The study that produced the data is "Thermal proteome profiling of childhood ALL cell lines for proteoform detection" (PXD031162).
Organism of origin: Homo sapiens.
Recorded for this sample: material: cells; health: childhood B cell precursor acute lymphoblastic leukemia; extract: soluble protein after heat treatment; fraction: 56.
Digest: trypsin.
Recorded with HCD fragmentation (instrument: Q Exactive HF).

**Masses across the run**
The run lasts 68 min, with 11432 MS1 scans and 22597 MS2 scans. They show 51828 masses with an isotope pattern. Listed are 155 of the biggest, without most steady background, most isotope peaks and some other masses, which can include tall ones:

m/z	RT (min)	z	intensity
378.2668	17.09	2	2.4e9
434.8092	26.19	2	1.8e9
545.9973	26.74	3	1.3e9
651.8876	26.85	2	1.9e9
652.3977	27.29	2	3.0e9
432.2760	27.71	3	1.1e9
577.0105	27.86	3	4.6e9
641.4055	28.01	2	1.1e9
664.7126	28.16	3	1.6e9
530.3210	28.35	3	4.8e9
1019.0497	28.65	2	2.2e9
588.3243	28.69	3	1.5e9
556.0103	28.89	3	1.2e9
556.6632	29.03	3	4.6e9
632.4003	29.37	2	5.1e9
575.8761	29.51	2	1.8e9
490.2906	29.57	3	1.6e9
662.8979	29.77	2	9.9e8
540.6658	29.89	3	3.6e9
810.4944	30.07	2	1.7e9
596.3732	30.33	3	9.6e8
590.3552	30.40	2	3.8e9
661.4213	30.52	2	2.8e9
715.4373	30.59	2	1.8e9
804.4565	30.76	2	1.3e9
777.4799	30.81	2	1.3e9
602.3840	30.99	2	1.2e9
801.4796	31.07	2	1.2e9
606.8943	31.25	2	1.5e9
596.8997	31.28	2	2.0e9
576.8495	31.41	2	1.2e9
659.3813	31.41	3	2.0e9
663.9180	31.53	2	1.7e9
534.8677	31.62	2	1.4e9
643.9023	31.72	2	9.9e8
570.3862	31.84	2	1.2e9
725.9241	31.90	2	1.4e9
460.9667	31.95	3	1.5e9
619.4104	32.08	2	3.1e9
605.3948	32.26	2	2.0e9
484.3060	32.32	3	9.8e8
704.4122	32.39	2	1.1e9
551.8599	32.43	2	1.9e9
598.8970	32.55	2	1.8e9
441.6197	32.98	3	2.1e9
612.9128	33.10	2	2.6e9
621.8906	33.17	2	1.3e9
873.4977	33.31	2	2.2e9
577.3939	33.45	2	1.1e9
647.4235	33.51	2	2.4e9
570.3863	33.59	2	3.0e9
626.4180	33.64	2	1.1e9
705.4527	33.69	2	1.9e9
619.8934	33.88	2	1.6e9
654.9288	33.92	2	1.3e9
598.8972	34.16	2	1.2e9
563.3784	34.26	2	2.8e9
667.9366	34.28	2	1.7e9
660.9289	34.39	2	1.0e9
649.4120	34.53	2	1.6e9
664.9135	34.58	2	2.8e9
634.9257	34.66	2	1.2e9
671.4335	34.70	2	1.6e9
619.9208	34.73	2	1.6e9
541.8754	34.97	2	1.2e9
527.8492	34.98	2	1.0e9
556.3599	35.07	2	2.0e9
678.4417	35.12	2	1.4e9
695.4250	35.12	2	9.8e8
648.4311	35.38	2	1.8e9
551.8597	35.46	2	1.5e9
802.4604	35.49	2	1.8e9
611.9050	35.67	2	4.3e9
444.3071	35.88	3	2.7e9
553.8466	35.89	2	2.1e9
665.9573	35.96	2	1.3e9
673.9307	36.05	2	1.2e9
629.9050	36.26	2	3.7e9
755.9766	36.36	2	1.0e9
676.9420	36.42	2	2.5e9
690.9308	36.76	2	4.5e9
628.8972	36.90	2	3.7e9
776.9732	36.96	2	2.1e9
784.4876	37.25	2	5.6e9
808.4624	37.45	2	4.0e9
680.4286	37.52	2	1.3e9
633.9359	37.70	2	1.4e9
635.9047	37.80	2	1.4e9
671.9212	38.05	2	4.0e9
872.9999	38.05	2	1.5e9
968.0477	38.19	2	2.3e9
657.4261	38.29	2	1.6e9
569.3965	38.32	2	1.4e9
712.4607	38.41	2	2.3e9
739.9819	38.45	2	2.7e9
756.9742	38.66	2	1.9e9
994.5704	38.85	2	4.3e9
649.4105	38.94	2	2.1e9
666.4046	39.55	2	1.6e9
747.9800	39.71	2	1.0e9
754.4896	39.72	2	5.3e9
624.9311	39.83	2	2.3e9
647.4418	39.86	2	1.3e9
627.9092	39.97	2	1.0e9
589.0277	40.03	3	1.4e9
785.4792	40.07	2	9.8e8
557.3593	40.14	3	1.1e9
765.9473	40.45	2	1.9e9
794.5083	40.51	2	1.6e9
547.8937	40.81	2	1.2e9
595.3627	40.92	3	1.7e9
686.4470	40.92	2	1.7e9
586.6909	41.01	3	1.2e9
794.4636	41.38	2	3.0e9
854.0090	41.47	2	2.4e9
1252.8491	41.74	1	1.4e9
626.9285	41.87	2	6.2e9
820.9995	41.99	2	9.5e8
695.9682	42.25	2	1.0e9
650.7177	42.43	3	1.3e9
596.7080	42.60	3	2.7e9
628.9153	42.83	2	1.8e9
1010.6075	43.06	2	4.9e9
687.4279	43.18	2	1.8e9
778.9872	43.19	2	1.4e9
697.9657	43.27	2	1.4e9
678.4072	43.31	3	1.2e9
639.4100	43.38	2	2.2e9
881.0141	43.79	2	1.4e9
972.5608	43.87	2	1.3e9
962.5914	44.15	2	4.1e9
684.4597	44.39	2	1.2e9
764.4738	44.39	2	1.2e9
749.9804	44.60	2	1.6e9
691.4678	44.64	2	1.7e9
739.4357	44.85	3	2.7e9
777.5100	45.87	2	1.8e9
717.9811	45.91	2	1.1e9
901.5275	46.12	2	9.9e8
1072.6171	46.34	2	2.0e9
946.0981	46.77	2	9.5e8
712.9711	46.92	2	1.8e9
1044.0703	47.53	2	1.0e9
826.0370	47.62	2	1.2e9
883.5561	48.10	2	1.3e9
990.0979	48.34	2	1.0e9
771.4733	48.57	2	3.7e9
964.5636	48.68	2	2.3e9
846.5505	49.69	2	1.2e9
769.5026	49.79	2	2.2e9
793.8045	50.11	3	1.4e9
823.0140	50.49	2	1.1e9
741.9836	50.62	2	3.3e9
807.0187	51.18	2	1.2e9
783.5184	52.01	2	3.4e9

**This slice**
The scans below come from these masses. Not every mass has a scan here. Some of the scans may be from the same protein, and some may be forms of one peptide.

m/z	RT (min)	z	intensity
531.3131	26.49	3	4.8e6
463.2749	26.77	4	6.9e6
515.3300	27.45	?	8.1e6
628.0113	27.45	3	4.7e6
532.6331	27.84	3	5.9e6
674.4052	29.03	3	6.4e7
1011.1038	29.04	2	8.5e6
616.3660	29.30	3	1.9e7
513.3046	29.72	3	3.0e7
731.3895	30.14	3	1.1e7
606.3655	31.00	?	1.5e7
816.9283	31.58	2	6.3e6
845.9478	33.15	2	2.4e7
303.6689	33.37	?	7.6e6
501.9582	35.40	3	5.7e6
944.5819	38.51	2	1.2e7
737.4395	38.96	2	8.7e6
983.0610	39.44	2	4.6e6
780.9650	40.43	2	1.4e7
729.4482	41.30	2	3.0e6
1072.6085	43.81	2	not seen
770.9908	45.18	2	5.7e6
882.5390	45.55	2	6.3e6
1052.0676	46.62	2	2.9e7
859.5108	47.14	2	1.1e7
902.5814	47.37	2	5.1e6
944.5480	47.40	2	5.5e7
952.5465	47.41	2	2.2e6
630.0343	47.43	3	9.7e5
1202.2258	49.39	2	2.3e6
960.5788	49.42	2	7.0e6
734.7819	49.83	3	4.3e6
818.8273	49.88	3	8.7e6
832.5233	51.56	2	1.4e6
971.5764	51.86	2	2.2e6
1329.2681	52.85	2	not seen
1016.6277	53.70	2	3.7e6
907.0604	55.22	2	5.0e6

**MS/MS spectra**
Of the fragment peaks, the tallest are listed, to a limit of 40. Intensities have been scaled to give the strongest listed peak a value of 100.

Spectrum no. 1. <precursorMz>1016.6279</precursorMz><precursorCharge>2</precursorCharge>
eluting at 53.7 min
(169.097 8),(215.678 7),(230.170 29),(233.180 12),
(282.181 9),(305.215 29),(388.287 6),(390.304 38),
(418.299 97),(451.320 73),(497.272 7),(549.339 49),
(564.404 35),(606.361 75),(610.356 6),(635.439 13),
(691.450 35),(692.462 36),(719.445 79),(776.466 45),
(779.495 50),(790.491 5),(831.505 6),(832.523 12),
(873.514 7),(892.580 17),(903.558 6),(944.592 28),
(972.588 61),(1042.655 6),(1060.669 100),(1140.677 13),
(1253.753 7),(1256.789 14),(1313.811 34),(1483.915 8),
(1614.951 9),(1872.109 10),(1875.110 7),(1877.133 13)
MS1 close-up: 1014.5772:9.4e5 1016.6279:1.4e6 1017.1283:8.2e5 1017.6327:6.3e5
Peak annotations: 1060.67 [y8], 418.30 [b1], 719.45 [b4], 606.36 [b3], 451.32 [y1], 972.59 [b7], 779.50 [y5], 549.34 [b2], 776.47 [b5], 390.30 [a1], 692.46 [y4], 564.40 [y2], 691.45 [a4], 1313.81 [y11], 305.22 [intact tag], 944.59 [a7], 892.58 [y6], 1256.79 [y10], 1140.68 [b9], 635.44 [y3], 282.18 [int. PAI], 1614.95 [y14], 1483.92 [y13], 169.10 [int. PA], 873.51 [b6], 1253.75 [b10], 497.27 [int. PAISGA], 1042.66 [y8-H2O]
Possible identities:
  [TMTpro]-IMGIGPVPAISGALK[TMTpro]	0.99
Protein: 3-ketoacyl-CoA thiolase, mitochondrial (ACAA2, P42765)

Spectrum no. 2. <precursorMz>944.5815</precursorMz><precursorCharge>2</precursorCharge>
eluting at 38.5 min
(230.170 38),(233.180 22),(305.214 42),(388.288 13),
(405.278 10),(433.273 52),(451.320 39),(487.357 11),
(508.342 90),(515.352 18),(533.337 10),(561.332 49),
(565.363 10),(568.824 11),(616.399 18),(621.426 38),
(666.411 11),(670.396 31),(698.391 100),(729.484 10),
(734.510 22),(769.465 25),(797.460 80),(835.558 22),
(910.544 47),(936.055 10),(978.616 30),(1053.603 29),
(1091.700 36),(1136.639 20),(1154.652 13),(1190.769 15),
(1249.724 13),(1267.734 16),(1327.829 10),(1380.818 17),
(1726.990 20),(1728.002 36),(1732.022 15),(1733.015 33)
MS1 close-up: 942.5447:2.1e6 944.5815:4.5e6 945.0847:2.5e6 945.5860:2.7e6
Peak annotations: 698.39 [b3], 508.34 [y2], 797.46 [b4], 433.27 [b1], 561.33 [b2], 910.54 [b5], 305.21 [intact tag], 451.32 [y1], 621.43 [y3], 1091.70 [y7], 670.40 [a3], 978.62 [y6], 1053.60 [b6], 769.47 [a4], 835.56 [y5], 734.51 [y4], 1136.64 [b7-H2O], 1380.82 [b9], 1267.73 [b8], 1190.77 [y8], 1249.72 [b8-H2O], 1154.65 [b7], 568.82 [b7-H2O++], 405.28 [a1], 533.34 [a2], 1327.83 [y9]
Possible identities:
  [TMTpro]-QQHVIE[Methyl]TLIGK[TMTpro]	0.90
Protein: T-complex protein 1 subunit epsilon (CCT5, P48643)

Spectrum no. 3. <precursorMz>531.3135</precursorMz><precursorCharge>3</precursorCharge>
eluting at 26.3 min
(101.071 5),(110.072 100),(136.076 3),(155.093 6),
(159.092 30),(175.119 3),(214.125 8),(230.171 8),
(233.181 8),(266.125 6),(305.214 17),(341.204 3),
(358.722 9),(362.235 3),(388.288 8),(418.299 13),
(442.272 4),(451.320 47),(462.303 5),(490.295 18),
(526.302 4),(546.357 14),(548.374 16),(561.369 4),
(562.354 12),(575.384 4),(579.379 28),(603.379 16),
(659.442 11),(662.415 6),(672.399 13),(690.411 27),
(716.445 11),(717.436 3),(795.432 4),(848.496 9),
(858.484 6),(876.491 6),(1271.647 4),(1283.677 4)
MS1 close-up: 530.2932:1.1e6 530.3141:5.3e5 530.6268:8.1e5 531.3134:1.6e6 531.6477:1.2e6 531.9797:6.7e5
Peak annotations: 110.07 [Imm-H], 451.32 [y1], 159.09 [Imm-W], 579.38 [y2], 690.41 [b4], 490.30 [b2], 305.21 [intact tag], 603.38 [b3], 672.40 [b4-H2O], 562.35 [y2-NH3], 716.45 [y3], 358.72 [y3++], 848.50 [a5], 876.49 [b5], 266.13 [int. HQ], 858.48 [b5-H2O], 662.42 [a4], 101.07 [Imm-Q], 462.30 [a2], 575.38 [a3], 561.37 [y2-H2O], 362.24 [b1]
Possible identities:
  [TMTpro]-GQLSWHQK[TMTpro]	0.99
Protein: SWI/SNF-related matrix-associated actin-dependent regulator of chromatin subfamily B member 1 (SMARCB1, Q12824)

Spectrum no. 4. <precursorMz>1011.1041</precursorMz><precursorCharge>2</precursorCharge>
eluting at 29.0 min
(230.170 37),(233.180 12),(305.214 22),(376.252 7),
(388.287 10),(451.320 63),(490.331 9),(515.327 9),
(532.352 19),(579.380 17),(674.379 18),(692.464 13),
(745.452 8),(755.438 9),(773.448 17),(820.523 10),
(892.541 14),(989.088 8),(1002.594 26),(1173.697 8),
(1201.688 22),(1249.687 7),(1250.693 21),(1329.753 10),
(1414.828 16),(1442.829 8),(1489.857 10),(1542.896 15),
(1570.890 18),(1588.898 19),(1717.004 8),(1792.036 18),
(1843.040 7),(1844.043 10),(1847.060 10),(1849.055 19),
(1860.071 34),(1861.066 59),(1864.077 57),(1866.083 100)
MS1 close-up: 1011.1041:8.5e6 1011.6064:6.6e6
Peak annotations: 451.32 [y1], 1002.59 [prec-NH3++], 305.21 [intact tag], 1201.69 [b8], 532.35 [b2], 1570.89 [b11], 579.38 [y2], 1414.83 [a10], 1542.90 [a11], 692.46 [y3], 820.52 [y4], 1329.75 [b9], 1489.86 [y10], 515.33 [b2-NH3], 1173.70 [a8], 1442.83 [b10], 376.25 [b1]
Possible identities:
  [TMTpro]-ARPQTTLEQLQK[TMTpro]	0.99
Protein: 3-ketoacyl-CoA thiolase, mitochondrial (ACAA2, P42765)

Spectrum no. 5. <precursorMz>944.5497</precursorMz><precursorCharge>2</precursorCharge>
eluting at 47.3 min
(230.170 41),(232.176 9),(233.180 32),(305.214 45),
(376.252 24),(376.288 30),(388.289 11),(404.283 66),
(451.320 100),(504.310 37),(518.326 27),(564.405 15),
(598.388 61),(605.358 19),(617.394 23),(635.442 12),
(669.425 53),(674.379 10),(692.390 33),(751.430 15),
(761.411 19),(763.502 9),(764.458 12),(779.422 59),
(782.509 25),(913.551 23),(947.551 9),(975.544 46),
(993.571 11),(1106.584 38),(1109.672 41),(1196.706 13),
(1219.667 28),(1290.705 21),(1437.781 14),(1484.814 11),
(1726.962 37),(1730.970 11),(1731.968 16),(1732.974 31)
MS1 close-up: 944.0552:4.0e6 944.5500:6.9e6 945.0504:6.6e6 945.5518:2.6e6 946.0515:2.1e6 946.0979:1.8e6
Peak annotations: 451.32 [y1], 404.28 [b1], 598.39 [y2], 779.42 [b5], 669.43 [y3], 975.54 [b7], 305.21 [intact tag], 1109.67 [y7], 1106.58 [b8], 692.39 [b4], 376.29 [a1], 1219.67 [b9], 518.33 [b2], 782.51 [y4], 913.55 [y5], 1290.71 [b10], 605.36 [b3], 761.41 [b5-H2O], 751.43 [a5], 1437.78 [b11], 1196.71 [y8], 1484.81 [y11], 674.38 [b4-H2O], 947.55 [a7]
Possible identities:
  [TMTpro]-VNSSSPVMLAFK[TMTpro]	0.99
Protein: Translin-associated protein X (TSNAX, Q99598)

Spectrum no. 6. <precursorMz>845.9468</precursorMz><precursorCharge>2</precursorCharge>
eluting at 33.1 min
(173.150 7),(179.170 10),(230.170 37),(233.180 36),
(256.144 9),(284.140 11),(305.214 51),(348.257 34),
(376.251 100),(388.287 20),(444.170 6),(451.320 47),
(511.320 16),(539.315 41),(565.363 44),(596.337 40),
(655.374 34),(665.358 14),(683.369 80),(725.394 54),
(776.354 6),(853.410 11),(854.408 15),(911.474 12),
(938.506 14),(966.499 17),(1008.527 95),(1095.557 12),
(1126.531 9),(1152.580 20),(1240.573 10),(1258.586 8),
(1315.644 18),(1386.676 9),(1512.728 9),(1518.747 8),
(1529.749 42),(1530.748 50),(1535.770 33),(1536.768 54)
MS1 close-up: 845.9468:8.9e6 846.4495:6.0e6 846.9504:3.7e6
Peak annotations: 376.25 [b1], 1008.53 [y5], 683.37 [b4], 725.39 [y3], 305.21 [intact tag], 451.32 [y1], 565.36 [y2], 539.32 [b2], 596.34 [b3], 348.26 [a1], 655.37 [a4], 1152.58 [y7], 1315.64 [y8], 966.50 [b6], 511.32 [a2], 938.51 [a6], 665.36 [b4-H2O], 911.47 [y4], 1095.56 [y6], 284.14 [int. PW], 1240.57 [b8], 256.14 [int. PW-CO], 1126.53 [b7], 444.17 [int. PWC[Carbamidomethyl]]
Possible identities:
  [TMTpro]-AYGSPWC[Carbamidomethyl]NK[TMTpro]	0.99
Protein: CCR4-NOT transcription complex subunit 1 (CNOT1, A5YKK6)

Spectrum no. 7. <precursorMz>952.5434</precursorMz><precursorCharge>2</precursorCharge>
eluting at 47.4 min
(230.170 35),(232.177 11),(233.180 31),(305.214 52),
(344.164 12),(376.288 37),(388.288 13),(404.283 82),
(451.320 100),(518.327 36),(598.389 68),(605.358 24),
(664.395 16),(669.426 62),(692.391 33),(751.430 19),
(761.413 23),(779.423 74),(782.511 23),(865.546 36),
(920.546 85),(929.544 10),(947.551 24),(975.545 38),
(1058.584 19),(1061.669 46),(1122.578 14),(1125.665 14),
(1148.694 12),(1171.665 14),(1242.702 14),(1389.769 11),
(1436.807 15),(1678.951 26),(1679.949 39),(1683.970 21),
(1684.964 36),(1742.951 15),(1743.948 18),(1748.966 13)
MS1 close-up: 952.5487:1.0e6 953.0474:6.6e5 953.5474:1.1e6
Compared with scan 5, this peptide measures about 15.99 Da heavier. Recurring here: scan 5's b3, b4, b5, b7, y1, y2, y3 and y4. Moved by the same mass: that scan's b8 to 1122.58, y5 to 929.54, y7 to 1125.67.
Peak annotations: 451.32 [y1], 920.55 [prec-CH4SO++], 404.28 [b1], 779.42 [b5], 598.39 [y2], 669.43 [y3], 305.21 [intact tag], 1061.67 [y7-CH4SO], 975.55 [b7], 376.29 [a1], 518.33 [b2], 865.55 [y5-CH4SO], 692.39 [b4], 605.36 [b3], 947.55 [a7], 761.41 [b5-H2O], 782.51 [y4], 1058.58 [b8-CH4SO], 751.43 [a5], 664.40 [a4], 1436.81 [y11-CH4SO], 1171.67 [b9-CH4SO], 1122.58 [b8], 1242.70 [b10-CH4SO], 1125.67 [y7], 344.16 [int. PVM[Oxidation]], 1148.69 [y8-CH4SO], 1389.77 [b11-CH4SO], 929.54 [y5]
Possible identities:
  [TMTpro]-VNSSSPVM[Oxidation]LAFK[TMTpro]	0.99
Protein: Translin-associated protein X (TSNAX, Q99598)

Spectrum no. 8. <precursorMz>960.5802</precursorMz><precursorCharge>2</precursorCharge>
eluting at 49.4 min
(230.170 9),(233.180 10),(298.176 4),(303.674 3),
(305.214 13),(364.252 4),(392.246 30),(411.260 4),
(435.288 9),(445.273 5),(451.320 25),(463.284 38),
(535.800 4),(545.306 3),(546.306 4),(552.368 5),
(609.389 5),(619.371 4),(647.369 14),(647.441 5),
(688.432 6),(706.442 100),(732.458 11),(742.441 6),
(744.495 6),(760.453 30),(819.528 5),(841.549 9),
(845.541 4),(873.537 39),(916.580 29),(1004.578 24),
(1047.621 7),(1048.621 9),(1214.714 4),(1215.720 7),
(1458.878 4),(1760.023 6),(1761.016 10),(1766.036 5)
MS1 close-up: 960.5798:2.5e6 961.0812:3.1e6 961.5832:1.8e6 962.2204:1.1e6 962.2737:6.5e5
Peak annotations: 706.44 [y4], 873.54 [b6], 463.28 [b2], 760.45 [b5], 392.25 [b1], 916.58 [y6], 451.32 [y1], 1004.58 [b7], 647.37 [b4], 305.21 [intact tag], 732.46 [a5], 435.29 [a2], 1047.62 [y7], 1215.72 [b9 13C], 742.44 [b5-H2O], 688.43 [y4-H2O], 552.37 [y2], 445.27 [b2-H2O], 819.53 [y5], 609.39 [y3], 298.18 [int. PSL], 1214.71 [b9], 411.26 [int. PSLL], 845.54 [a6], 364.25 [a1], 619.37 [a4]
Possible identities:
  [TMTpro]-SAPSLLMPLPGTK[TMTpro]	0.99
Protein: Synergin gamma (SYNRG, Q9UMZ2)

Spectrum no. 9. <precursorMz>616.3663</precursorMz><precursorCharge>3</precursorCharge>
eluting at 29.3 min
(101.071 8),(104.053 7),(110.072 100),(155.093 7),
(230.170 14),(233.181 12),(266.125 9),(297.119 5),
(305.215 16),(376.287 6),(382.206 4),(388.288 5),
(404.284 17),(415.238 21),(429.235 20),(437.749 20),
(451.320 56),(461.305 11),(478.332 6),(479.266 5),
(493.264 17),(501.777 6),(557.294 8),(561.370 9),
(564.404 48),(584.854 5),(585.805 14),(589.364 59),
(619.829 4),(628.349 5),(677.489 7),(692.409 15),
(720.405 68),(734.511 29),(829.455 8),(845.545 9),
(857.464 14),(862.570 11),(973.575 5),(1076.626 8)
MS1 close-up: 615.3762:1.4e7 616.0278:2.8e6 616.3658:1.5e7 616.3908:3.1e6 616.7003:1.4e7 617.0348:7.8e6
Peak annotations: 110.07 [Imm-H], 720.41 [b4], 589.36 [b3], 451.32 [y1], 564.40 [y2], 734.51 [y4], 429.24 [b5++], 493.26 [b6++], 404.28 [b1], 305.22 [intact tag], 692.41 [a4], 585.81 [b8++], 857.46 [b5], 461.31 [b2], 862.57 [y5], 266.13 [int. HQ], 845.55 [y5-NH3], 561.37 [a3], 557.29 [b7++], 101.07 [Imm-Q], 104.05 [Imm-M], 677.49 [y3], 376.29 [a1]
Possible identities:
  [TMTpro]-VGQMHQQGILK[TMTpro]	0.99
Protein: CCR4-NOT transcription complex subunit 1 (CNOT1, A5YKK6)

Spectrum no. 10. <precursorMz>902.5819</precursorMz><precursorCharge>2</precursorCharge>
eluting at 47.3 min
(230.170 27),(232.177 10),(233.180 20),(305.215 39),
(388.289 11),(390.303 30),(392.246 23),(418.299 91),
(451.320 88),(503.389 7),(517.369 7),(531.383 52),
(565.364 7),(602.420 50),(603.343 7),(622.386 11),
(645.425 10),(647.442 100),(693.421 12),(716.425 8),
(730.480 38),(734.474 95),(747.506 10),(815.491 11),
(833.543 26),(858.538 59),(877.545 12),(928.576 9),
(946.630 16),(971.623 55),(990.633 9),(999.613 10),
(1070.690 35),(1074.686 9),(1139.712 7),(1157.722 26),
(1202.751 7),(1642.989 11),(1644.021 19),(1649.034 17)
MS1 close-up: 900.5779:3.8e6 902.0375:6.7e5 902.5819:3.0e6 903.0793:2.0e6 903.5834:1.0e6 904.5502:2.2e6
Peak annotations: 647.44 [y3], 734.47 [y4], 418.30 [b1], 451.32 [y1], 858.54 [b5], 971.62 [b6], 531.38 [b2], 602.42 [b3], 305.22 [intact tag], 730.48 [b4], 1070.69 [b7], 390.30 [a1], 833.54 [y5], 1157.72 [b8], 946.63 [y6], 1074.69 [y7], 1139.71 [b8-H2O], 503.39 [a2], 1202.75 [y8]
Possible identities:
  [TMTpro]-LLAQQLVSPVK[TMTpro]	0.99
Protein: Malonyl-CoA-acyl carrier protein transacylase, mitochondrial (MCAT, Q8IVS2)

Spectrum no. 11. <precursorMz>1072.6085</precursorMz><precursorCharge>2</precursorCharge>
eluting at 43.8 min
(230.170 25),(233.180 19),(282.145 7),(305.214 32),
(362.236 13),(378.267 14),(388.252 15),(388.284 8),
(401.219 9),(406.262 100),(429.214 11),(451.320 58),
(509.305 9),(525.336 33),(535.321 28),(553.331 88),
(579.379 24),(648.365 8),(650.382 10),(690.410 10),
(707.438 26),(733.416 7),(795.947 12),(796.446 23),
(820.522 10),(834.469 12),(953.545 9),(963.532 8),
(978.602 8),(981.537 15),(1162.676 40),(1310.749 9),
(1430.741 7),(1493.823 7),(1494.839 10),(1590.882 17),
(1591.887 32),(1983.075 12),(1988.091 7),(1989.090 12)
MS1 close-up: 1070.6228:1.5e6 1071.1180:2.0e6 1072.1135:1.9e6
Peak annotations: 406.26 [b1], 553.33 [b2], 451.32 [y1], 1162.68 [y8], 525.34 [a2], 1591.89 [y12 13C], 305.21 [intact tag], 535.32 [b2-H2O], 707.44 [y3], 579.38 [y2], 796.45 [y12++ 13C], 1590.88 [y12], 981.54 [b6], 378.27 [a1], 834.47 [b5], 795.95 [y12++], 429.21 [int. FPPS], 690.41 [y3-NH3], 650.38 [b3], 820.52 [y4], 953.55 [a6], 963.53 [b6-H2O], 1493.82 [y11], 282.15 [int. PPS]
Possible identities:
  [TMTpro]-TFPPSFPSGTIQQK[TMTpro] with an M+1 precursor	0.99
Protein: Synergin gamma (SYNRG, Q9UMZ2)

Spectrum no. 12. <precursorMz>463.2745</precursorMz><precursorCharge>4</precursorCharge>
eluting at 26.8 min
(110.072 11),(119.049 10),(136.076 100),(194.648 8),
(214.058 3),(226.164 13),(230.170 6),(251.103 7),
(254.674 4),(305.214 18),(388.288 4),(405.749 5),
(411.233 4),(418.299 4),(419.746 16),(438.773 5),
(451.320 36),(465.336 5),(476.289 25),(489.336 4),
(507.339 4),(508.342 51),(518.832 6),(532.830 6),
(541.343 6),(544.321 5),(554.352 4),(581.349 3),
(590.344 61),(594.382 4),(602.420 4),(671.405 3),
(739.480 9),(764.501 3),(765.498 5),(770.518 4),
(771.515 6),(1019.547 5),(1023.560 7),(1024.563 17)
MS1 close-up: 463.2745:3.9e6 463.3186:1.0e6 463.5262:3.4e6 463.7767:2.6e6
Peak annotations: 136.08 [Imm-Y], 590.34 [b7++], 508.34 [y2], 451.32 [y1], 476.29 [b5++], 305.21 [intact tag], 419.75 [b4++], 226.16 [y1++], 110.07 [Imm-H], 532.83 [b6++], 411.23 [b4-NH3++], 254.67 [y2++], 671.41 [y3], 581.35 [b2-NH3]
Possible identities:
  [TMTpro]-HRPE[Methyl]LIDYGK[TMTpro]	0.85
  another sequence or form	0.15
Protein: Alpha-actinin-1 (ACTN1, P12814)

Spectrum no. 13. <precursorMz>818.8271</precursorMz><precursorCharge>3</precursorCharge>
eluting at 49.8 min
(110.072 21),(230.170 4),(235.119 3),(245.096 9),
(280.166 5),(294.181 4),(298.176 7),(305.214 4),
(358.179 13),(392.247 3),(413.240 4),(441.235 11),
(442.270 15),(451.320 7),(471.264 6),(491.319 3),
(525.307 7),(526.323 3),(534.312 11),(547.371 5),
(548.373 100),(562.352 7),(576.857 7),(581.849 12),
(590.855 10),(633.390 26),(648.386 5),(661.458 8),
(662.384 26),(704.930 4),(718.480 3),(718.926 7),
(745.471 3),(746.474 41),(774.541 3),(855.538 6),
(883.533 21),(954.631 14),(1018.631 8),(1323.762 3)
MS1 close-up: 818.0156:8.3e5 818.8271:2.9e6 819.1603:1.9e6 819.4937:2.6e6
Peak annotations: 548.37 [y2], 746.47 [b5], 633.39 [b4], 662.38 [b10++], 110.07 [Imm-H], 883.53 [b6], 442.27 [b6++], 954.63 [y6-CH4SO], 358.18 [int. IPM[Oxidation]], 581.85 [b9-H2O++], 441.24 [int. PSLE[Methyl]], 534.31 [b8++], 590.86 [b9++], 245.10 [int. PM[Oxidation]], 1018.63 [y6], 661.46 [y3], 451.32 [y1], 525.31 [b8-H2O++], 298.18 [int. PSL], 718.93 [b11++], 562.35 [b3], 471.26 [int. IPM[Oxidation]L], 855.54 [a6], 280.17 [int. PSL-H2O], 305.21 [intact tag], 718.48 [a5], 1323.76 [b10], 774.54 [y4], 235.12 [int. HP], 392.25 [b1], 491.32 [b2]
Possible identities:
  [TMTpro]-SVAAIHPSLE[Methyl]IPM[Oxidation]LIPK[TMTpro]	0.90
Protein: Phosphoribosyl pyrophosphate synthase-associated protein 2 (PRPSAP2, O60256)

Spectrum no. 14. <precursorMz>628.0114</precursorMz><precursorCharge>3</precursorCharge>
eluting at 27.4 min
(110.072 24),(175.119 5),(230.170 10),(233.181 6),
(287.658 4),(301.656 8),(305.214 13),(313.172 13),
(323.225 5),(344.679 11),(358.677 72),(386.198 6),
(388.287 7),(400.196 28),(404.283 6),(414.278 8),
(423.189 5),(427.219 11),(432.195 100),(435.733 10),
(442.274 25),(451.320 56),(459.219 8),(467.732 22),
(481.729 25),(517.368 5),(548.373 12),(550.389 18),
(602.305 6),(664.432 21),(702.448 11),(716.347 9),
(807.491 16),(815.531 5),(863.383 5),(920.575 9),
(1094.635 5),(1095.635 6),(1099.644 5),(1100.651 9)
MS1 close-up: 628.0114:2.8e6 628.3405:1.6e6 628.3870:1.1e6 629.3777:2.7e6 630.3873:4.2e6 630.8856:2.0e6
Peak annotations: 432.20 [b4++], 358.68 [b3++], 451.32 [y1], 442.27 [b1], 481.73 [b5++], 110.07 [Imm-H], 664.43 [y3], 550.39 [y2], 807.49 [y4], 305.21 [intact tag], 920.58 [y5], 716.35 [b3], 301.66 [b2++], 414.28 [a1], 602.31 [b2], 423.19 [b4-H2O++], 863.38 [b4]
Possible identities:
  [TMTpro]-HC[Carbamidomethyl]NM[Oxidation]VLE[Methyl]NVK[TMTpro]	0.90
Protein: Small nuclear ribonucleoprotein Sm D2 (SNRPD2, P62316)

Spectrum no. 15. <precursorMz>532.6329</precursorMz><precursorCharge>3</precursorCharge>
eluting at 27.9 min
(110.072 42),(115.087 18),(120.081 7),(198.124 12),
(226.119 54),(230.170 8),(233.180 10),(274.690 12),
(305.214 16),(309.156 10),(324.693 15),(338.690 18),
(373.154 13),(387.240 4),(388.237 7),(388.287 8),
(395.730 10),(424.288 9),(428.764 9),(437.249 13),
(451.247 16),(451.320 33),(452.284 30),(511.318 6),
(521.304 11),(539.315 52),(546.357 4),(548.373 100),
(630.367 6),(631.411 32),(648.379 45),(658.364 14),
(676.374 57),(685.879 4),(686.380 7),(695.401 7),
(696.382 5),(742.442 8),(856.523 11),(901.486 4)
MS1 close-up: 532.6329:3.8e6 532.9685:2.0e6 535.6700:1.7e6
Peak annotations: 548.37 [y2], 676.37 [b3], 226.12 [int. PQ], 539.32 [b2], 648.38 [a3], 110.07 [Imm-H], 451.32 [y1], 631.41 [y3-CH4SO], 452.28 [b1], 338.69 [b3++], 451.25 [b5++], 305.21 [intact tag], 658.36 [b3-H2O], 373.15 [int. PQM[Oxidation]], 274.69 [y2++], 198.12 [int. PQ-CO], 521.30 [b2-H2O], 856.52 [y5-CH4SO], 424.29 [a1], 120.08 [Imm-F], 511.32 [a2], 901.49 [b5]
Possible identities:
  [TMTpro]-FSHPQM[Oxidation]PK[TMTpro]	0.99
Protein: T-complex protein 1 subunit epsilon (CCT5, P48643)

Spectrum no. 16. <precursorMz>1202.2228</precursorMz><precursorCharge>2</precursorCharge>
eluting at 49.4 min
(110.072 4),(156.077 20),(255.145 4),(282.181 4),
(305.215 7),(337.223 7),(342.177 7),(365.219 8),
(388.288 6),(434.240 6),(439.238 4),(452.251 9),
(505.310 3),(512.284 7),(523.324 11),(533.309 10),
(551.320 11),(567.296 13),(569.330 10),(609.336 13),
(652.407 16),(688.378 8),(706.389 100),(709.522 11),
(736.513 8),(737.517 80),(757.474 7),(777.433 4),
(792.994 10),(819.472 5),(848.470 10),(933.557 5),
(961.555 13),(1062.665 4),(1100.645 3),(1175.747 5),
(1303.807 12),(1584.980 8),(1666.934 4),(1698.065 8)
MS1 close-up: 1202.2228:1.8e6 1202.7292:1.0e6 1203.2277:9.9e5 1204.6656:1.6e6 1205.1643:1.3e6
Peak annotations: 706.39 [y7], 737.52 [b1], 156.08 [y1], 609.34 [y6], 567.30 [int. PPMLQ], 1303.81 [b6], 709.52 [a1], 551.32 [int. PPGLSV], 792.99 [b9++], 452.25 [int. PPGLS], 365.22 [int. LPPG], 1584.98 [b9], 1698.07 [b10], 688.38 [y7-H2O], 757.47 [b8++], 342.18 [y3], 305.22 [intact tag], 512.28 [y5], 1175.75 [b5], 819.47 [y8], 1062.67 [b4], 110.07 [Imm-H], 282.18 [int. PLA], 1666.93 [y16], 439.24 [int. PPML], 255.15 [y2], 1100.65 [y11]
Possible identities:
  [TMTpro]-K[TMTpro]PPMLQPLALPPGLSVH	0.99
Protein: Phosphoribosylformylglycinamidine synthase (PFAS, O15067)

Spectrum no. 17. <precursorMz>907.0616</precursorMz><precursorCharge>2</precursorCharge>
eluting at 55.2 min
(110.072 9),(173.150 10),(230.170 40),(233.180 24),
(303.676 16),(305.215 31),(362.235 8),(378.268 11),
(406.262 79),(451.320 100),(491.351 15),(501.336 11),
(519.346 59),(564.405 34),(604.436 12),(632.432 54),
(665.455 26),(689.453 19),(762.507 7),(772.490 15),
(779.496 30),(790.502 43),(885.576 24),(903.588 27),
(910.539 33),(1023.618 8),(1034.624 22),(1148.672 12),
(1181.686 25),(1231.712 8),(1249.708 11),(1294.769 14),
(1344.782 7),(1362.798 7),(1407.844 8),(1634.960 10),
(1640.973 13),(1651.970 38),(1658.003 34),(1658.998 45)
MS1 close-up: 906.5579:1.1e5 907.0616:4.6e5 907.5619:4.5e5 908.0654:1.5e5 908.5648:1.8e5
Peak annotations: 451.32 [y1], 406.26 [b1], 519.35 [b2], 632.43 [b3], 790.50 [b5], 564.41 [y2], 910.54 [y5], 305.22 [intact tag], 779.50 [y4], 903.59 [b6], 665.46 [y3], 1181.69 [y8], 885.58 [b6-H2O], 1034.62 [b7], 689.45 [b4], 772.49 [b5-H2O], 491.35 [a2], 1294.77 [y9], 1148.67 [b8], 604.44 [a3], 1249.71 [b9], 378.27 [a1], 501.34 [b2-H2O], 1231.71 [b9-H2O], 1407.84 [y10], 1023.62 [y6], 762.51 [a5], 1362.80 [b10], 1344.78 [b10-H2O]
Possible identities:
  [TMTpro]-TILGTIMNTIK[TMTpro]	0.99
Protein: FK506-binding protein 15 (FKBP15, Q5T1M5)

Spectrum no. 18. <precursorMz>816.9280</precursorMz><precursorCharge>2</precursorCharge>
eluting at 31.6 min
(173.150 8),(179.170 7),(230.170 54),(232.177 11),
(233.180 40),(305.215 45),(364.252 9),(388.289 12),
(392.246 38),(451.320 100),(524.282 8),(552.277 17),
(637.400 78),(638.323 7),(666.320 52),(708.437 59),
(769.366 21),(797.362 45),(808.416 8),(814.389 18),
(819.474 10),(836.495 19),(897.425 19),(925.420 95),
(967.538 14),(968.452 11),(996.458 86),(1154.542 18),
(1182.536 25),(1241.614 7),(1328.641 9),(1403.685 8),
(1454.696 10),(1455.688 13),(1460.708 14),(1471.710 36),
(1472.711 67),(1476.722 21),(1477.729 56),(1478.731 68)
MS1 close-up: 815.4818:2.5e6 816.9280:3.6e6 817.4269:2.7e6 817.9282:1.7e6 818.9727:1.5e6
Peak annotations: 451.32 [y1], 925.42 [b5], 996.46 [b6], 637.40 [y2], 708.44 [y3], 666.32 [b3], 305.22 [intact tag], 797.36 [b4], 392.25 [b1], 1182.54 [b7], 769.37 [a4], 836.50 [y4], 897.43 [a5], 1154.54 [a7], 552.28 [b2], 967.54 [y5], 819.47 [y4-NH3], 364.25 [a1], 808.42 [prec-NH3++], 524.28 [a2], 638.32 [a3], 1241.61 [y7]
Possible identities:
  [TMTpro]-SC[Carbamidomethyl]NMQAWK[TMTpro]	0.99
Protein: Malonyl-CoA-acyl carrier protein transacylase, mitochondrial (MCAT, Q8IVS2)

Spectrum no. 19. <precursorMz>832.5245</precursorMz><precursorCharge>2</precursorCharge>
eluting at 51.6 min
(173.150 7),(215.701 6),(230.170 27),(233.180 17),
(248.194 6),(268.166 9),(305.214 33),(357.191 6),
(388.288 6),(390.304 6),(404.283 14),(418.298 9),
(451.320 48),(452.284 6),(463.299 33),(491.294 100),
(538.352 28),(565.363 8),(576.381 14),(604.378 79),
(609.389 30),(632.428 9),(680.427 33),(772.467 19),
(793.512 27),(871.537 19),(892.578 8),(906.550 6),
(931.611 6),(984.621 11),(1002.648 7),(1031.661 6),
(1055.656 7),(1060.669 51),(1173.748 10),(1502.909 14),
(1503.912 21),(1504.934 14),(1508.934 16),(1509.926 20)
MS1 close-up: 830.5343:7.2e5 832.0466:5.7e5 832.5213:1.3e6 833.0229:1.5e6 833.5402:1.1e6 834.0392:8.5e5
Peak annotations: 491.29 [b1], 604.38 [b2], 1060.67 [y8], 451.32 [y1], 305.21 [intact tag], 680.43 [y4], 463.30 [a1], 609.39 [y3], 538.35 [y2], 793.51 [y5], 772.47 [b4], 871.54 [b5], 576.38 [a2], 984.62 [b6], 1173.75 [y9], 268.17 [int. PAV], 892.58 [y6], 1055.66 [b7], 452.28 [int. PAVIA]
Possible identities:
  [TMTpro]-WLPAVIAASK[TMTpro]	0.99
Protein: Ubiquitin-like modifier-activating enzyme ATG7 (ATG7, O95352)

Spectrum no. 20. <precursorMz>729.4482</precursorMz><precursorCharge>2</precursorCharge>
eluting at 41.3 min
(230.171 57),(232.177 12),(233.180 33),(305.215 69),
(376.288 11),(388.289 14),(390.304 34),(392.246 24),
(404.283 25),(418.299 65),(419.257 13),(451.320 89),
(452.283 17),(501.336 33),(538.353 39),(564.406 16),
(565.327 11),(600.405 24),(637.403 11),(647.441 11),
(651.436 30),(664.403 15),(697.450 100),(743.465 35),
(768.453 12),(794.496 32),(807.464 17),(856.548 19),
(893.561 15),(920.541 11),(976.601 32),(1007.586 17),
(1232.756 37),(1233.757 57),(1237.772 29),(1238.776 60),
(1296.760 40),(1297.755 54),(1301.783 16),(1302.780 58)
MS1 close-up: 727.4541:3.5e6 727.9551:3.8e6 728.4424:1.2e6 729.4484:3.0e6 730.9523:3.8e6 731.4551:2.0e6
Peak annotations: 697.45 [prec-CH4SO++], 451.32 [y1], 305.22 [intact tag], 418.30 [b1], 538.35 [y2], 743.47 [b4-CH4SO], 390.30 [a1], 501.34 [b2-CH4SO], 794.50 [y4], 976.60 [y6-CH4SO], 651.44 [y3], 600.41 [b3-CH4SO], 856.55 [b5-CH4SO], 807.46 [b4], 1007.59 [b6], 664.40 [b3], 893.56 [y5], 920.54 [b5]
Possible identities:
  [TMTpro]-LM[Oxidation]VE[Methyl]LSK[TMTpro]	0.90
Protein: T-complex protein 1 subunit epsilon (CCT5, P48643)

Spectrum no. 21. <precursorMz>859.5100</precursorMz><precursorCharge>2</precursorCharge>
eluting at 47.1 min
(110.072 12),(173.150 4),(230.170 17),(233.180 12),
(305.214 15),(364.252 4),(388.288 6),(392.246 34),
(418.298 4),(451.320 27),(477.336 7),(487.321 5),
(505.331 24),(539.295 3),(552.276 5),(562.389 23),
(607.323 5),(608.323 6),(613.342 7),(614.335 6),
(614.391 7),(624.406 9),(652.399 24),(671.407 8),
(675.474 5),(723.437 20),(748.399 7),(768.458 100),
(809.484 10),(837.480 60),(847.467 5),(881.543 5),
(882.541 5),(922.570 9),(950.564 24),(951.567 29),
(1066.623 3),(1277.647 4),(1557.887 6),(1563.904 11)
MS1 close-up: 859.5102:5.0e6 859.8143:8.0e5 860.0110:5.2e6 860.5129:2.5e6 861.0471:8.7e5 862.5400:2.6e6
Peak annotations: 768.46 [y4], 837.48 [b5], 392.25 [b1], 451.32 [y1], 505.33 [b2], 652.40 [b3], 950.56 [b6], 723.44 [b4], 305.21 [intact tag], 809.48 [a5], 922.57 [a6], 624.41 [a3], 671.41 [y3], 477.34 [a2], 882.54 [y5 13C], 881.54 [y5], 487.32 [b2-H2O], 364.25 [a1], 1066.62 [y7]
Possible identities:
  [TMTpro]-SLFANIPGYK[TMTpro]	0.99
Protein: Ubiquitin-like modifier-activating enzyme ATG7 (ATG7, O95352)

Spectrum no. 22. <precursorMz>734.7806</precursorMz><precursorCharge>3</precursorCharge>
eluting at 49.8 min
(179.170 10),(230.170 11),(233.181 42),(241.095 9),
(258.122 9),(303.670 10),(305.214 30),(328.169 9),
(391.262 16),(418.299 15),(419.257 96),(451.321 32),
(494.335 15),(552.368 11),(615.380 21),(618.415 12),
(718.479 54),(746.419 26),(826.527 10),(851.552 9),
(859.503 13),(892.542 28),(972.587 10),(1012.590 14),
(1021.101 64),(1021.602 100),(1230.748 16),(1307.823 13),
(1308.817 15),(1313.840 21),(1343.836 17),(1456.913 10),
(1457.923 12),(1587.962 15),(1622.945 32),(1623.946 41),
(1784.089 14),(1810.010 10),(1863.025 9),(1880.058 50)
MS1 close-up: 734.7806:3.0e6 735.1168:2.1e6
Peak annotations: 419.26 [b1], 718.48 [y4], 451.32 [y1], 305.21 [intact tag], 892.54 [y13++], 746.42 [b4], 615.38 [b3], 1343.84 [y9], 391.26 [a1], 1230.75 [y8], 494.34 [y6++], 1587.96 [y11], 1784.09 [y13], 859.50 [b5], 1457.92 [y10 13C], 972.59 [b6], 1456.91 [y10], 328.17 [int. PVM]
Possible identities:
  [TMTpro]-NPVMILNELRPGLK[TMTpro]	0.99
Protein: Double-stranded RNA-specific editase 1 (ADARB1, P78563)

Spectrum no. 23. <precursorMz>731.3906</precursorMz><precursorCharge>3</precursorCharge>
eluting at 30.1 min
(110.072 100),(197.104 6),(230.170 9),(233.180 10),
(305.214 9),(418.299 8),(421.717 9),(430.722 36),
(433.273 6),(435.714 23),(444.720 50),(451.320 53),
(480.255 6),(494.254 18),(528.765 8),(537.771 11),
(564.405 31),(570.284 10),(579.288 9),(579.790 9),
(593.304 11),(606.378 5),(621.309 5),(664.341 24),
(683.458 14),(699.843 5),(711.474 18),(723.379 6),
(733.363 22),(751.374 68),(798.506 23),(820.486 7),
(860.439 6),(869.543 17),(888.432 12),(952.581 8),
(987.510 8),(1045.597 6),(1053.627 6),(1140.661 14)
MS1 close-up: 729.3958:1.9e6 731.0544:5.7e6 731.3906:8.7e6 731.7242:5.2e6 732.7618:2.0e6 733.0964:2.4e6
Peak annotations: 110.07 [Imm-H], 751.37 [b5], 451.32 [y1], 444.72 [b6++], 564.41 [y2], 664.34 [b4], 798.51 [y4], 435.71 [b6-H2O++], 733.36 [b5-H2O], 494.25 [b7++], 711.47 [y3], 869.54 [y5], 1140.66 [y8-CH4SO], 888.43 [b6], 537.77 [b8++], 593.30 [b3], 579.79 [b9-H2O++ 13C], 305.21 [intact tag], 579.29 [b9-H2O++], 528.77 [b8-H2O++], 952.58 [y6-CH4SO], 987.51 [b7], 433.27 [b2], 723.38 [a5], 1053.63 [y7-CH4SO], 860.44 [a6]
Possible identities:
  [TMTpro]-GAC[Carbamidomethyl]ASHVSTM[Oxidation]ASFLK[TMTpro] with an M+1 precursor	0.99
Protein: Drebrin-like protein (DBNL, Q9UJU6)

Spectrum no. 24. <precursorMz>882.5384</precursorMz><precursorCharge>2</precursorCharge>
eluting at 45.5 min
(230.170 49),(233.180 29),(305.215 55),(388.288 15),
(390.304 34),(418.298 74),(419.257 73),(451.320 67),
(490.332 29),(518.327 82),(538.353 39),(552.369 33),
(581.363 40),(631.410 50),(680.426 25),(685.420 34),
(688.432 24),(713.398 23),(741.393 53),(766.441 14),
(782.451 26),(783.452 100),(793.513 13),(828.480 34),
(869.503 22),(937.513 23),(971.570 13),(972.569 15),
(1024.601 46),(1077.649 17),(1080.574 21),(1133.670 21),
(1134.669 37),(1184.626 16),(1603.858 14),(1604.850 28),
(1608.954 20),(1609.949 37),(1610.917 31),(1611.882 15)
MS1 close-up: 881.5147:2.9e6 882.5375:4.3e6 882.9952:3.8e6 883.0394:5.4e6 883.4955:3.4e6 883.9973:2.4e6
Peak annotations: 518.33 [b2], 419.26 [b1], 451.32 [y1], 305.22 [intact tag], 631.41 [b3], 552.37 [y2], 490.33 [a2], 680.43 [y3], 688.43 [b4], 1133.67 [y7], 972.57 [b6 13C], 793.51 [y4], 971.57 [b6]
Possible identities:
  [TMTpro]-NVIGPWIQTK[TMTpro]	0.99
Protein: Alpha-actinin-1 (ACTN1, P12814)

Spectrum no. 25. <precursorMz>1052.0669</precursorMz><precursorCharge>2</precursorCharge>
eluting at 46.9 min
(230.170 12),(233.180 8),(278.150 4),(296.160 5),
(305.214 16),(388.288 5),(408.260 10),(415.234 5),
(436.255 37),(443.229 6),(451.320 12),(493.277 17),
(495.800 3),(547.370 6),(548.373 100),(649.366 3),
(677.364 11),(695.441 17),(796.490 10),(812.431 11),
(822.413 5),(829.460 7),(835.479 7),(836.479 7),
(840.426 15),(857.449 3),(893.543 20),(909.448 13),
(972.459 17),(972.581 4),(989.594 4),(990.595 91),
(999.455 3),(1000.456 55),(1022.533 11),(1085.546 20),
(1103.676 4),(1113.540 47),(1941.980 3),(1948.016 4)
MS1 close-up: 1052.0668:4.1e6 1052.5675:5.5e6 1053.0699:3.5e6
Peak annotations: 548.37 [y2], 990.60 [y6], 1000.46 [b6], 1113.54 [b7], 436.26 [b1], 1085.55 [a7], 893.54 [y5], 493.28 [b2], 972.46 [a6], 695.44 [y3], 305.21 [intact tag], 840.43 [b5], 451.32 [y1], 677.36 [b4], 812.43 [a5], 408.26 [a1], 796.49 [y4], 443.23 [int. PPTF], 296.16 [int. PPT], 822.41 [b5-H2O], 972.58 [y6-H2O], 278.15 [int. PPT-H2O], 1103.68 [y7], 495.80 [y6++], 649.37 [a4]
Possible identities:
  [TMTpro]-MGPSYC[Carbamidomethyl]LPPTFPK[TMTpro]	0.99
Protein: Phosphoribosylformylglycinamidine synthase (PFAS, O15067)

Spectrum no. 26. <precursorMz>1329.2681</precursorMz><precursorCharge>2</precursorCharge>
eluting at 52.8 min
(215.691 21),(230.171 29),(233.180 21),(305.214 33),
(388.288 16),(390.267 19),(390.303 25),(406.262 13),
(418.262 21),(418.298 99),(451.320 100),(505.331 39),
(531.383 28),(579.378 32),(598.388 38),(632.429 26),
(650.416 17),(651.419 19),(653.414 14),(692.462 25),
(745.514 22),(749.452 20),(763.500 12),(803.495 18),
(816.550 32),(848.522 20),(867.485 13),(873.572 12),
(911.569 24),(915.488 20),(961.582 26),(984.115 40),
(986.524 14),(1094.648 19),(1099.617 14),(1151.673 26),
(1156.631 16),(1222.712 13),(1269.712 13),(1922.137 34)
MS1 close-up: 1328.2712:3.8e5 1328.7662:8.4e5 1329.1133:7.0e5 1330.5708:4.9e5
Peak annotations: 451.32 [y1], 418.30 [b1], 505.33 [b2], 305.21 [intact tag], 579.38 [y2], 692.46 [y3], 390.30 [a1], 848.52 [b5], 749.45 [b4]
Possible identities:
  [TMTpro]-LSPFVLSAGSGSPSATSILQK[TMTpro] with an M+2 precursor	0.90
Protein: Synergin gamma (SYNRG, Q9UMZ2)

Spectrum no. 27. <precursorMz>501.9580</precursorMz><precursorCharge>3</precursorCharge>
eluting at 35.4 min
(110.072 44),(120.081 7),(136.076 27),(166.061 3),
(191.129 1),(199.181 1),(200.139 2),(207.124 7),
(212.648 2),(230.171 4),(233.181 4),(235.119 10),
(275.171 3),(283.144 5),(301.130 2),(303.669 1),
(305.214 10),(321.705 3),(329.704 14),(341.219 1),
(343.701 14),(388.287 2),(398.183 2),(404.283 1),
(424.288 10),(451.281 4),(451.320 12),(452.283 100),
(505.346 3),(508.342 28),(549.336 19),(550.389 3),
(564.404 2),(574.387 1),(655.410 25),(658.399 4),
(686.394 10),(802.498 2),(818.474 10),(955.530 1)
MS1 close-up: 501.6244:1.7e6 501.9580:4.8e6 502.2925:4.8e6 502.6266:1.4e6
Peak annotations: 452.28 [b1], 110.07 [Imm-H], 508.34 [y2], 136.08 [Imm-Y], 655.41 [y3], 549.34 [b2], 343.70 [b3++], 451.32 [y1], 686.39 [b3], 235.12 [int. PH], 424.29 [a1], 305.21 [intact tag], 818.47 [y4], 207.12 [int. PH-CO], 120.08 [Imm-F], 658.40 [a3], 301.13 [int. HY], 398.18 [int. PHY], 955.53 [y5]
Possible identities:
  [TMTpro]-FPHYFGK[TMTpro]	0.99
Protein: CWF19-like protein 2 (CWF19L2, Q2TBE0)

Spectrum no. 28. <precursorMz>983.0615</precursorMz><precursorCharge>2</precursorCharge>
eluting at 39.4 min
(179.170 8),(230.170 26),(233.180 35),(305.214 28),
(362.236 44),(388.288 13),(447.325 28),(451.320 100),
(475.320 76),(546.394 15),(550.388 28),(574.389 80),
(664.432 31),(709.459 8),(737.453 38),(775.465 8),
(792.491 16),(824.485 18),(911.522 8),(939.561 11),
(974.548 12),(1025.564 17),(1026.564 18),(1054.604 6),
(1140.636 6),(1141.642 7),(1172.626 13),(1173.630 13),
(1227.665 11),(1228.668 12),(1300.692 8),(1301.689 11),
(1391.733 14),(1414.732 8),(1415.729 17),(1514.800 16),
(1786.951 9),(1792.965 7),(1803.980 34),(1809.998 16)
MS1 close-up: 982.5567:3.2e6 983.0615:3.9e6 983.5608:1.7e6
Peak annotations: 451.32 [y1], 574.39 [b3], 475.32 [b2], 362.24 [b1], 737.45 [b4], 664.43 [y3], 550.39 [y2], 447.33 [a2], 305.21 [intact tag], 1026.56 [b7 13C], 824.49 [b5], 1025.56 [b7], 1415.73 [b10 13C], 792.49 [y4], 546.39 [a3], 1173.63 [b8 13C], 1172.63 [b8], 1228.67 [y8 13C], 1301.69 [b9 13C], 1227.67 [y8], 939.56 [y5], 709.46 [a4], 775.47 [y4-NH3], 1414.73 [b10], 1300.69 [b9], 911.52 [b6], 1141.64 [y7 13C], 1140.64 [y7]
Possible identities:
  [TMTpro]-GLVYSSNFQNVK[TMTpro] with an M+1 precursor	0.99
Protein: 28S rRNA (cytosine-C(5))-methyltransferase (NSUN5, Q96P11)

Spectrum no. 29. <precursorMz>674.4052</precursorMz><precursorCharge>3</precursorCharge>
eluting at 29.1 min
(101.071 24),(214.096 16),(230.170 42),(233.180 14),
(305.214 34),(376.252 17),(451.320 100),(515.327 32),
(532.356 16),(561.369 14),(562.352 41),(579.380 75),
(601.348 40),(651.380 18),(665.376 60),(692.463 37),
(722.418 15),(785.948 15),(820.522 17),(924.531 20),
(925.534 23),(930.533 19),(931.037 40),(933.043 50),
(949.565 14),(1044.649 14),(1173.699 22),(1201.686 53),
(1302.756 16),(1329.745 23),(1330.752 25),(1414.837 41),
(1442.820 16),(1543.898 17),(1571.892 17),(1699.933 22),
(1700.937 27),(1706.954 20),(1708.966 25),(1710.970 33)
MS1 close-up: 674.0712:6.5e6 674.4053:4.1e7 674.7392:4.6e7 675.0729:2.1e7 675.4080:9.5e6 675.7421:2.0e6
The same neutral mass as scan 4, at another charge and at about the same time. Recurring here: scan 4's b2, b8, b9, b10, y1, y2, y3 and y4.
Peak annotations: 451.32 [y1], 579.38 [y2], 665.38 [b9++], 1201.69 [b8], 562.35 [y2-NH3], 1414.84 [a10], 601.35 [b8++], 692.46 [y3], 305.21 [intact tag], 515.33 [b2-NH3], 1330.75 [b9 13C], 101.07 [Imm-Q], 1329.75 [b9], 1173.70 [a8], 820.52 [y4], 376.25 [b1], 532.36 [b2], 1442.82 [b10], 785.95 [b11++], 949.57 [y5], 561.37 [y2-H2O]
Possible identities:
  [TMTpro]-ARPQTTLEQLQK[TMTpro]	0.99
Protein: 3-ketoacyl-CoA thiolase, mitochondrial (ACAA2, P42765)

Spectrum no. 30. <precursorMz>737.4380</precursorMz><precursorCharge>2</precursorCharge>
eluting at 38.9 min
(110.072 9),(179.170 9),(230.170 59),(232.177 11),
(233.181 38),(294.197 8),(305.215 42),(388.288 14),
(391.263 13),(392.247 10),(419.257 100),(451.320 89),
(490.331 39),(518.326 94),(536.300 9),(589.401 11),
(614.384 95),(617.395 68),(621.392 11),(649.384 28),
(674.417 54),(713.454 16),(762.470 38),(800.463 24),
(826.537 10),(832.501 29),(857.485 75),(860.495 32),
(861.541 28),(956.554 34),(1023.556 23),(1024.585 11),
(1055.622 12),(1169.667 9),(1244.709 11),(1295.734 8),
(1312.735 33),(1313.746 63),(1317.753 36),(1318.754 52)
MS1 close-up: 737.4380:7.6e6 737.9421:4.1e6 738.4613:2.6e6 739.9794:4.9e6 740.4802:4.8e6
Peak annotations: 419.26 [b1], 614.38 [y2], 518.33 [b2], 451.32 [y1], 857.49 [y4], 617.40 [b3], 674.42 [b4], 305.22 [intact tag], 490.33 [a2], 956.55 [y5], 860.50 [b5], 832.50 [a5], 800.46 [y3], 1023.56 [b6], 391.26 [a1], 1055.62 [y6], 589.40 [a3]
Possible identities:
  [TMTpro]-NVVGWYK[TMTpro]	0.99
Protein: BRCA1-A complex subunit Abraxas 1 (ABRAXAS1, Q6UWZ7)

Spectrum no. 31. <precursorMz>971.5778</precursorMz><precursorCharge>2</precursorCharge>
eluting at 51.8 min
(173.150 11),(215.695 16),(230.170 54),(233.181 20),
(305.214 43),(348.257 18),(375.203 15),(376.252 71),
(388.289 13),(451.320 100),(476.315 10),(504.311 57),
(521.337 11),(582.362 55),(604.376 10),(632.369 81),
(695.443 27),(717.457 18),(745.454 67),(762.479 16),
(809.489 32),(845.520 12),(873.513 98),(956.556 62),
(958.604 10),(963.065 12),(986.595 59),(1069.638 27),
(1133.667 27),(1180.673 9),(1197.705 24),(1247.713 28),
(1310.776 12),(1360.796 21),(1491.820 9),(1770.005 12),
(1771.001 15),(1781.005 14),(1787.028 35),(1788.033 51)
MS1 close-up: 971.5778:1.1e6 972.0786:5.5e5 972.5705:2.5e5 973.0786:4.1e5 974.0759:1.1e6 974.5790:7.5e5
Peak annotations: 451.32 [y1], 873.51 [b5], 632.37 [b3], 376.25 [b1], 745.45 [b4], 956.56 [y5], 986.60 [b6], 504.31 [b2], 582.36 [y2], 305.21 [intact tag], 809.49 [y4], 1247.71 [b8], 695.44 [y3], 1069.64 [y6], 1133.67 [b7], 1197.71 [y7], 1360.80 [b9], 348.26 [a1], 717.46 [a4], 375.20 [int. IFN], 963.07 [prec-NH3++], 1310.78 [y8], 845.52 [a5], 604.38 [a3], 476.32 [a2], 958.60 [a6], 1180.67 [y7-NH3], 1491.82 [b10]
Possible identities:
  [TMTpro]-AQQLQIFNLMK[TMTpro]	0.99
Protein: Regulator of G-protein signaling 14 (RGS14, O43566)

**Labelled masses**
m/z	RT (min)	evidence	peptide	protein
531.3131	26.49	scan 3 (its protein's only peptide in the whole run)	[TMTpro]-GQLSWHQK[TMTpro]	SMARCB1 (rests on one peptide)
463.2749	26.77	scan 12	[TMTpro]-HRPE[Methyl]LIDYGK[TMTpro]	ACTN1
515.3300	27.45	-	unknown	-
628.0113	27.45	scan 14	[TMTpro]-HC[Carbamidomethyl]NM[Oxidation]VLE[Methyl]NVK[TMTpro]	SNRPD2
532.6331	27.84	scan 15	[TMTpro]-FSHPQM[Oxidation]PK[TMTpro]	CCT5
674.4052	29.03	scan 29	[TMTpro]-ARPQTTLEQLQK[TMTpro]	ACAA2
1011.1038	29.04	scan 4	[TMTpro]-ARPQTTLEQLQK[TMTpro]	ACAA2
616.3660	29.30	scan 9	[TMTpro]-VGQMHQQGILK[TMTpro]	CNOT1
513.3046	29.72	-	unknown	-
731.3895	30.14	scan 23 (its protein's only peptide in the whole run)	[TMTpro]-GAC[Carbamidomethyl]ASHVSTM[Oxidation]ASFLK[TMTpro] with an M+1 precursor	DBNL (rests on one peptide)
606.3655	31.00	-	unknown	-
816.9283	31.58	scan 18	[TMTpro]-SC[Carbamidomethyl]NMQAWK[TMTpro]	MCAT
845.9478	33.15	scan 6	[TMTpro]-AYGSPWC[Carbamidomethyl]NK[TMTpro]	CNOT1
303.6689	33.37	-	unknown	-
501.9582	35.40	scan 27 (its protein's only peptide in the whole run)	[TMTpro]-FPHYFGK[TMTpro]	CWF19L2 (rests on one peptide)
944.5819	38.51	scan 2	[TMTpro]-QQHVIE[Methyl]TLIGK[TMTpro]	CCT5
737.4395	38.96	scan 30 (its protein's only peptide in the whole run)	[TMTpro]-NVVGWYK[TMTpro]	ABRAXAS1 (rests on one peptide)
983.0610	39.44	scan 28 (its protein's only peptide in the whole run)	[TMTpro]-GLVYSSNFQNVK[TMTpro] with an M+1 precursor	NSUN5 (rests on one peptide)
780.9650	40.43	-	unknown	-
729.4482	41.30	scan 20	[TMTpro]-LM[Oxidation]VE[Methyl]LSK[TMTpro]	CCT5
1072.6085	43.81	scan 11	[TMTpro]-TFPPSFPSGTIQQK[TMTpro] with an M+1 precursor	SYNRG
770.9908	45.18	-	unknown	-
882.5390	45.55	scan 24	[TMTpro]-NVIGPWIQTK[TMTpro]	ACTN1
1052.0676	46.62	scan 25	[TMTpro]-MGPSYC[Carbamidomethyl]LPPTFPK[TMTpro]	PFAS
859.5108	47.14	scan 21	[TMTpro]-SLFANIPGYK[TMTpro]	ATG7
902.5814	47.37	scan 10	[TMTpro]-LLAQQLVSPVK[TMTpro]	MCAT
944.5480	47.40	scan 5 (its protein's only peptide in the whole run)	[TMTpro]-VNSSSPVMLAFK[TMTpro]	TSNAX (rests on one peptide)
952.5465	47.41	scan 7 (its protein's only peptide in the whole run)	[TMTpro]-VNSSSPVM[Oxidation]LAFK[TMTpro]	TSNAX (rests on one peptide)
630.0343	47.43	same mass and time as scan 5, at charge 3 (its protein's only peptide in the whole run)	[TMTpro]-VNSSSPVMLAFK[TMTpro]	TSNAX (rests on one peptide)
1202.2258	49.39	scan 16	[TMTpro]-K[TMTpro]PPMLQPLALPPGLSVH	PFAS
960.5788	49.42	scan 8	[TMTpro]-SAPSLLMPLPGTK[TMTpro]	SYNRG
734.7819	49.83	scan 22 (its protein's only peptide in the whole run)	[TMTpro]-NPVMILNELRPGLK[TMTpro]	ADARB1 (rests on one peptide)
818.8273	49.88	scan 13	[TMTpro]-SVAAIHPSLE[Methyl]IPM[Oxidation]LIPK[TMTpro]	PRPSAP2
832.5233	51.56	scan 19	[TMTpro]-WLPAVIAASK[TMTpro]	ATG7
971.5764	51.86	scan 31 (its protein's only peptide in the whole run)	[TMTpro]-AQQLQIFNLMK[TMTpro]	RGS14 (rests on one peptide)
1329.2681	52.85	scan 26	[TMTpro]-LSPFVLSAGSGSPSATSILQK[TMTpro] with an M+2 precursor	SYNRG
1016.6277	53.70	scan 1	[TMTpro]-IMGIGPVPAISGALK[TMTpro]	ACAA2
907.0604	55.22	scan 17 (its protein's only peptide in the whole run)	[TMTpro]-TILGTIMNTIK[TMTpro]	FKBP15 (rests on one peptide)

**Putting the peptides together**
- Scans 1, 4 and 29: 2 peptides of 3-ketoacyl-CoA thiolase, mitochondrial (ACAA2, P42765). These scans cover residues 223-234 and 291-305 of its 397 residues.
- Scans 2, 15 and 20: 3 peptides of T-complex protein 1 subunit epsilon (CCT5, P48643). These scans cover residues 90-96, 234-241 and 503-513 of its 541 residues.
- Scans 6 and 9: 2 peptides of CCR4-NOT transcription complex subunit 1 (CNOT1, A5YKK6). These scans cover residues 1700-1708 and 1880-1890 of its 2376 residues.
- Scans 8, 11 and 26: 3 peptides of Synergin gamma (SYNRG, Q9UMZ2). These scans cover residues 494-506, 590-603 and 908-928 of its 1314 residues.
- Scans 10 and 18: 2 peptides of Malonyl-CoA-acyl carrier protein transacylase, mitochondrial (MCAT, Q8IVS2). These scans cover residues 315-325 and 360-367 of its 390 residues.
- Scans 12 and 24: 2 peptides of Alpha-actinin-1 (ACTN1, P12814). These scans cover residues 186-195 and 640-649 of its 892 residues.
- Scans 16 and 25: 2 peptides of Phosphoribosylformylglycinamidine synthase (PFAS, O15067). These scans cover residues 646-662 and 1039-1051 of its 1338 residues.
- Scans 19 and 21: 2 peptides of Ubiquitin-like modifier-activating enzyme ATG7 (ATG7, O95352). These scans cover residues 482-491 and 538-547 of its 703 residues.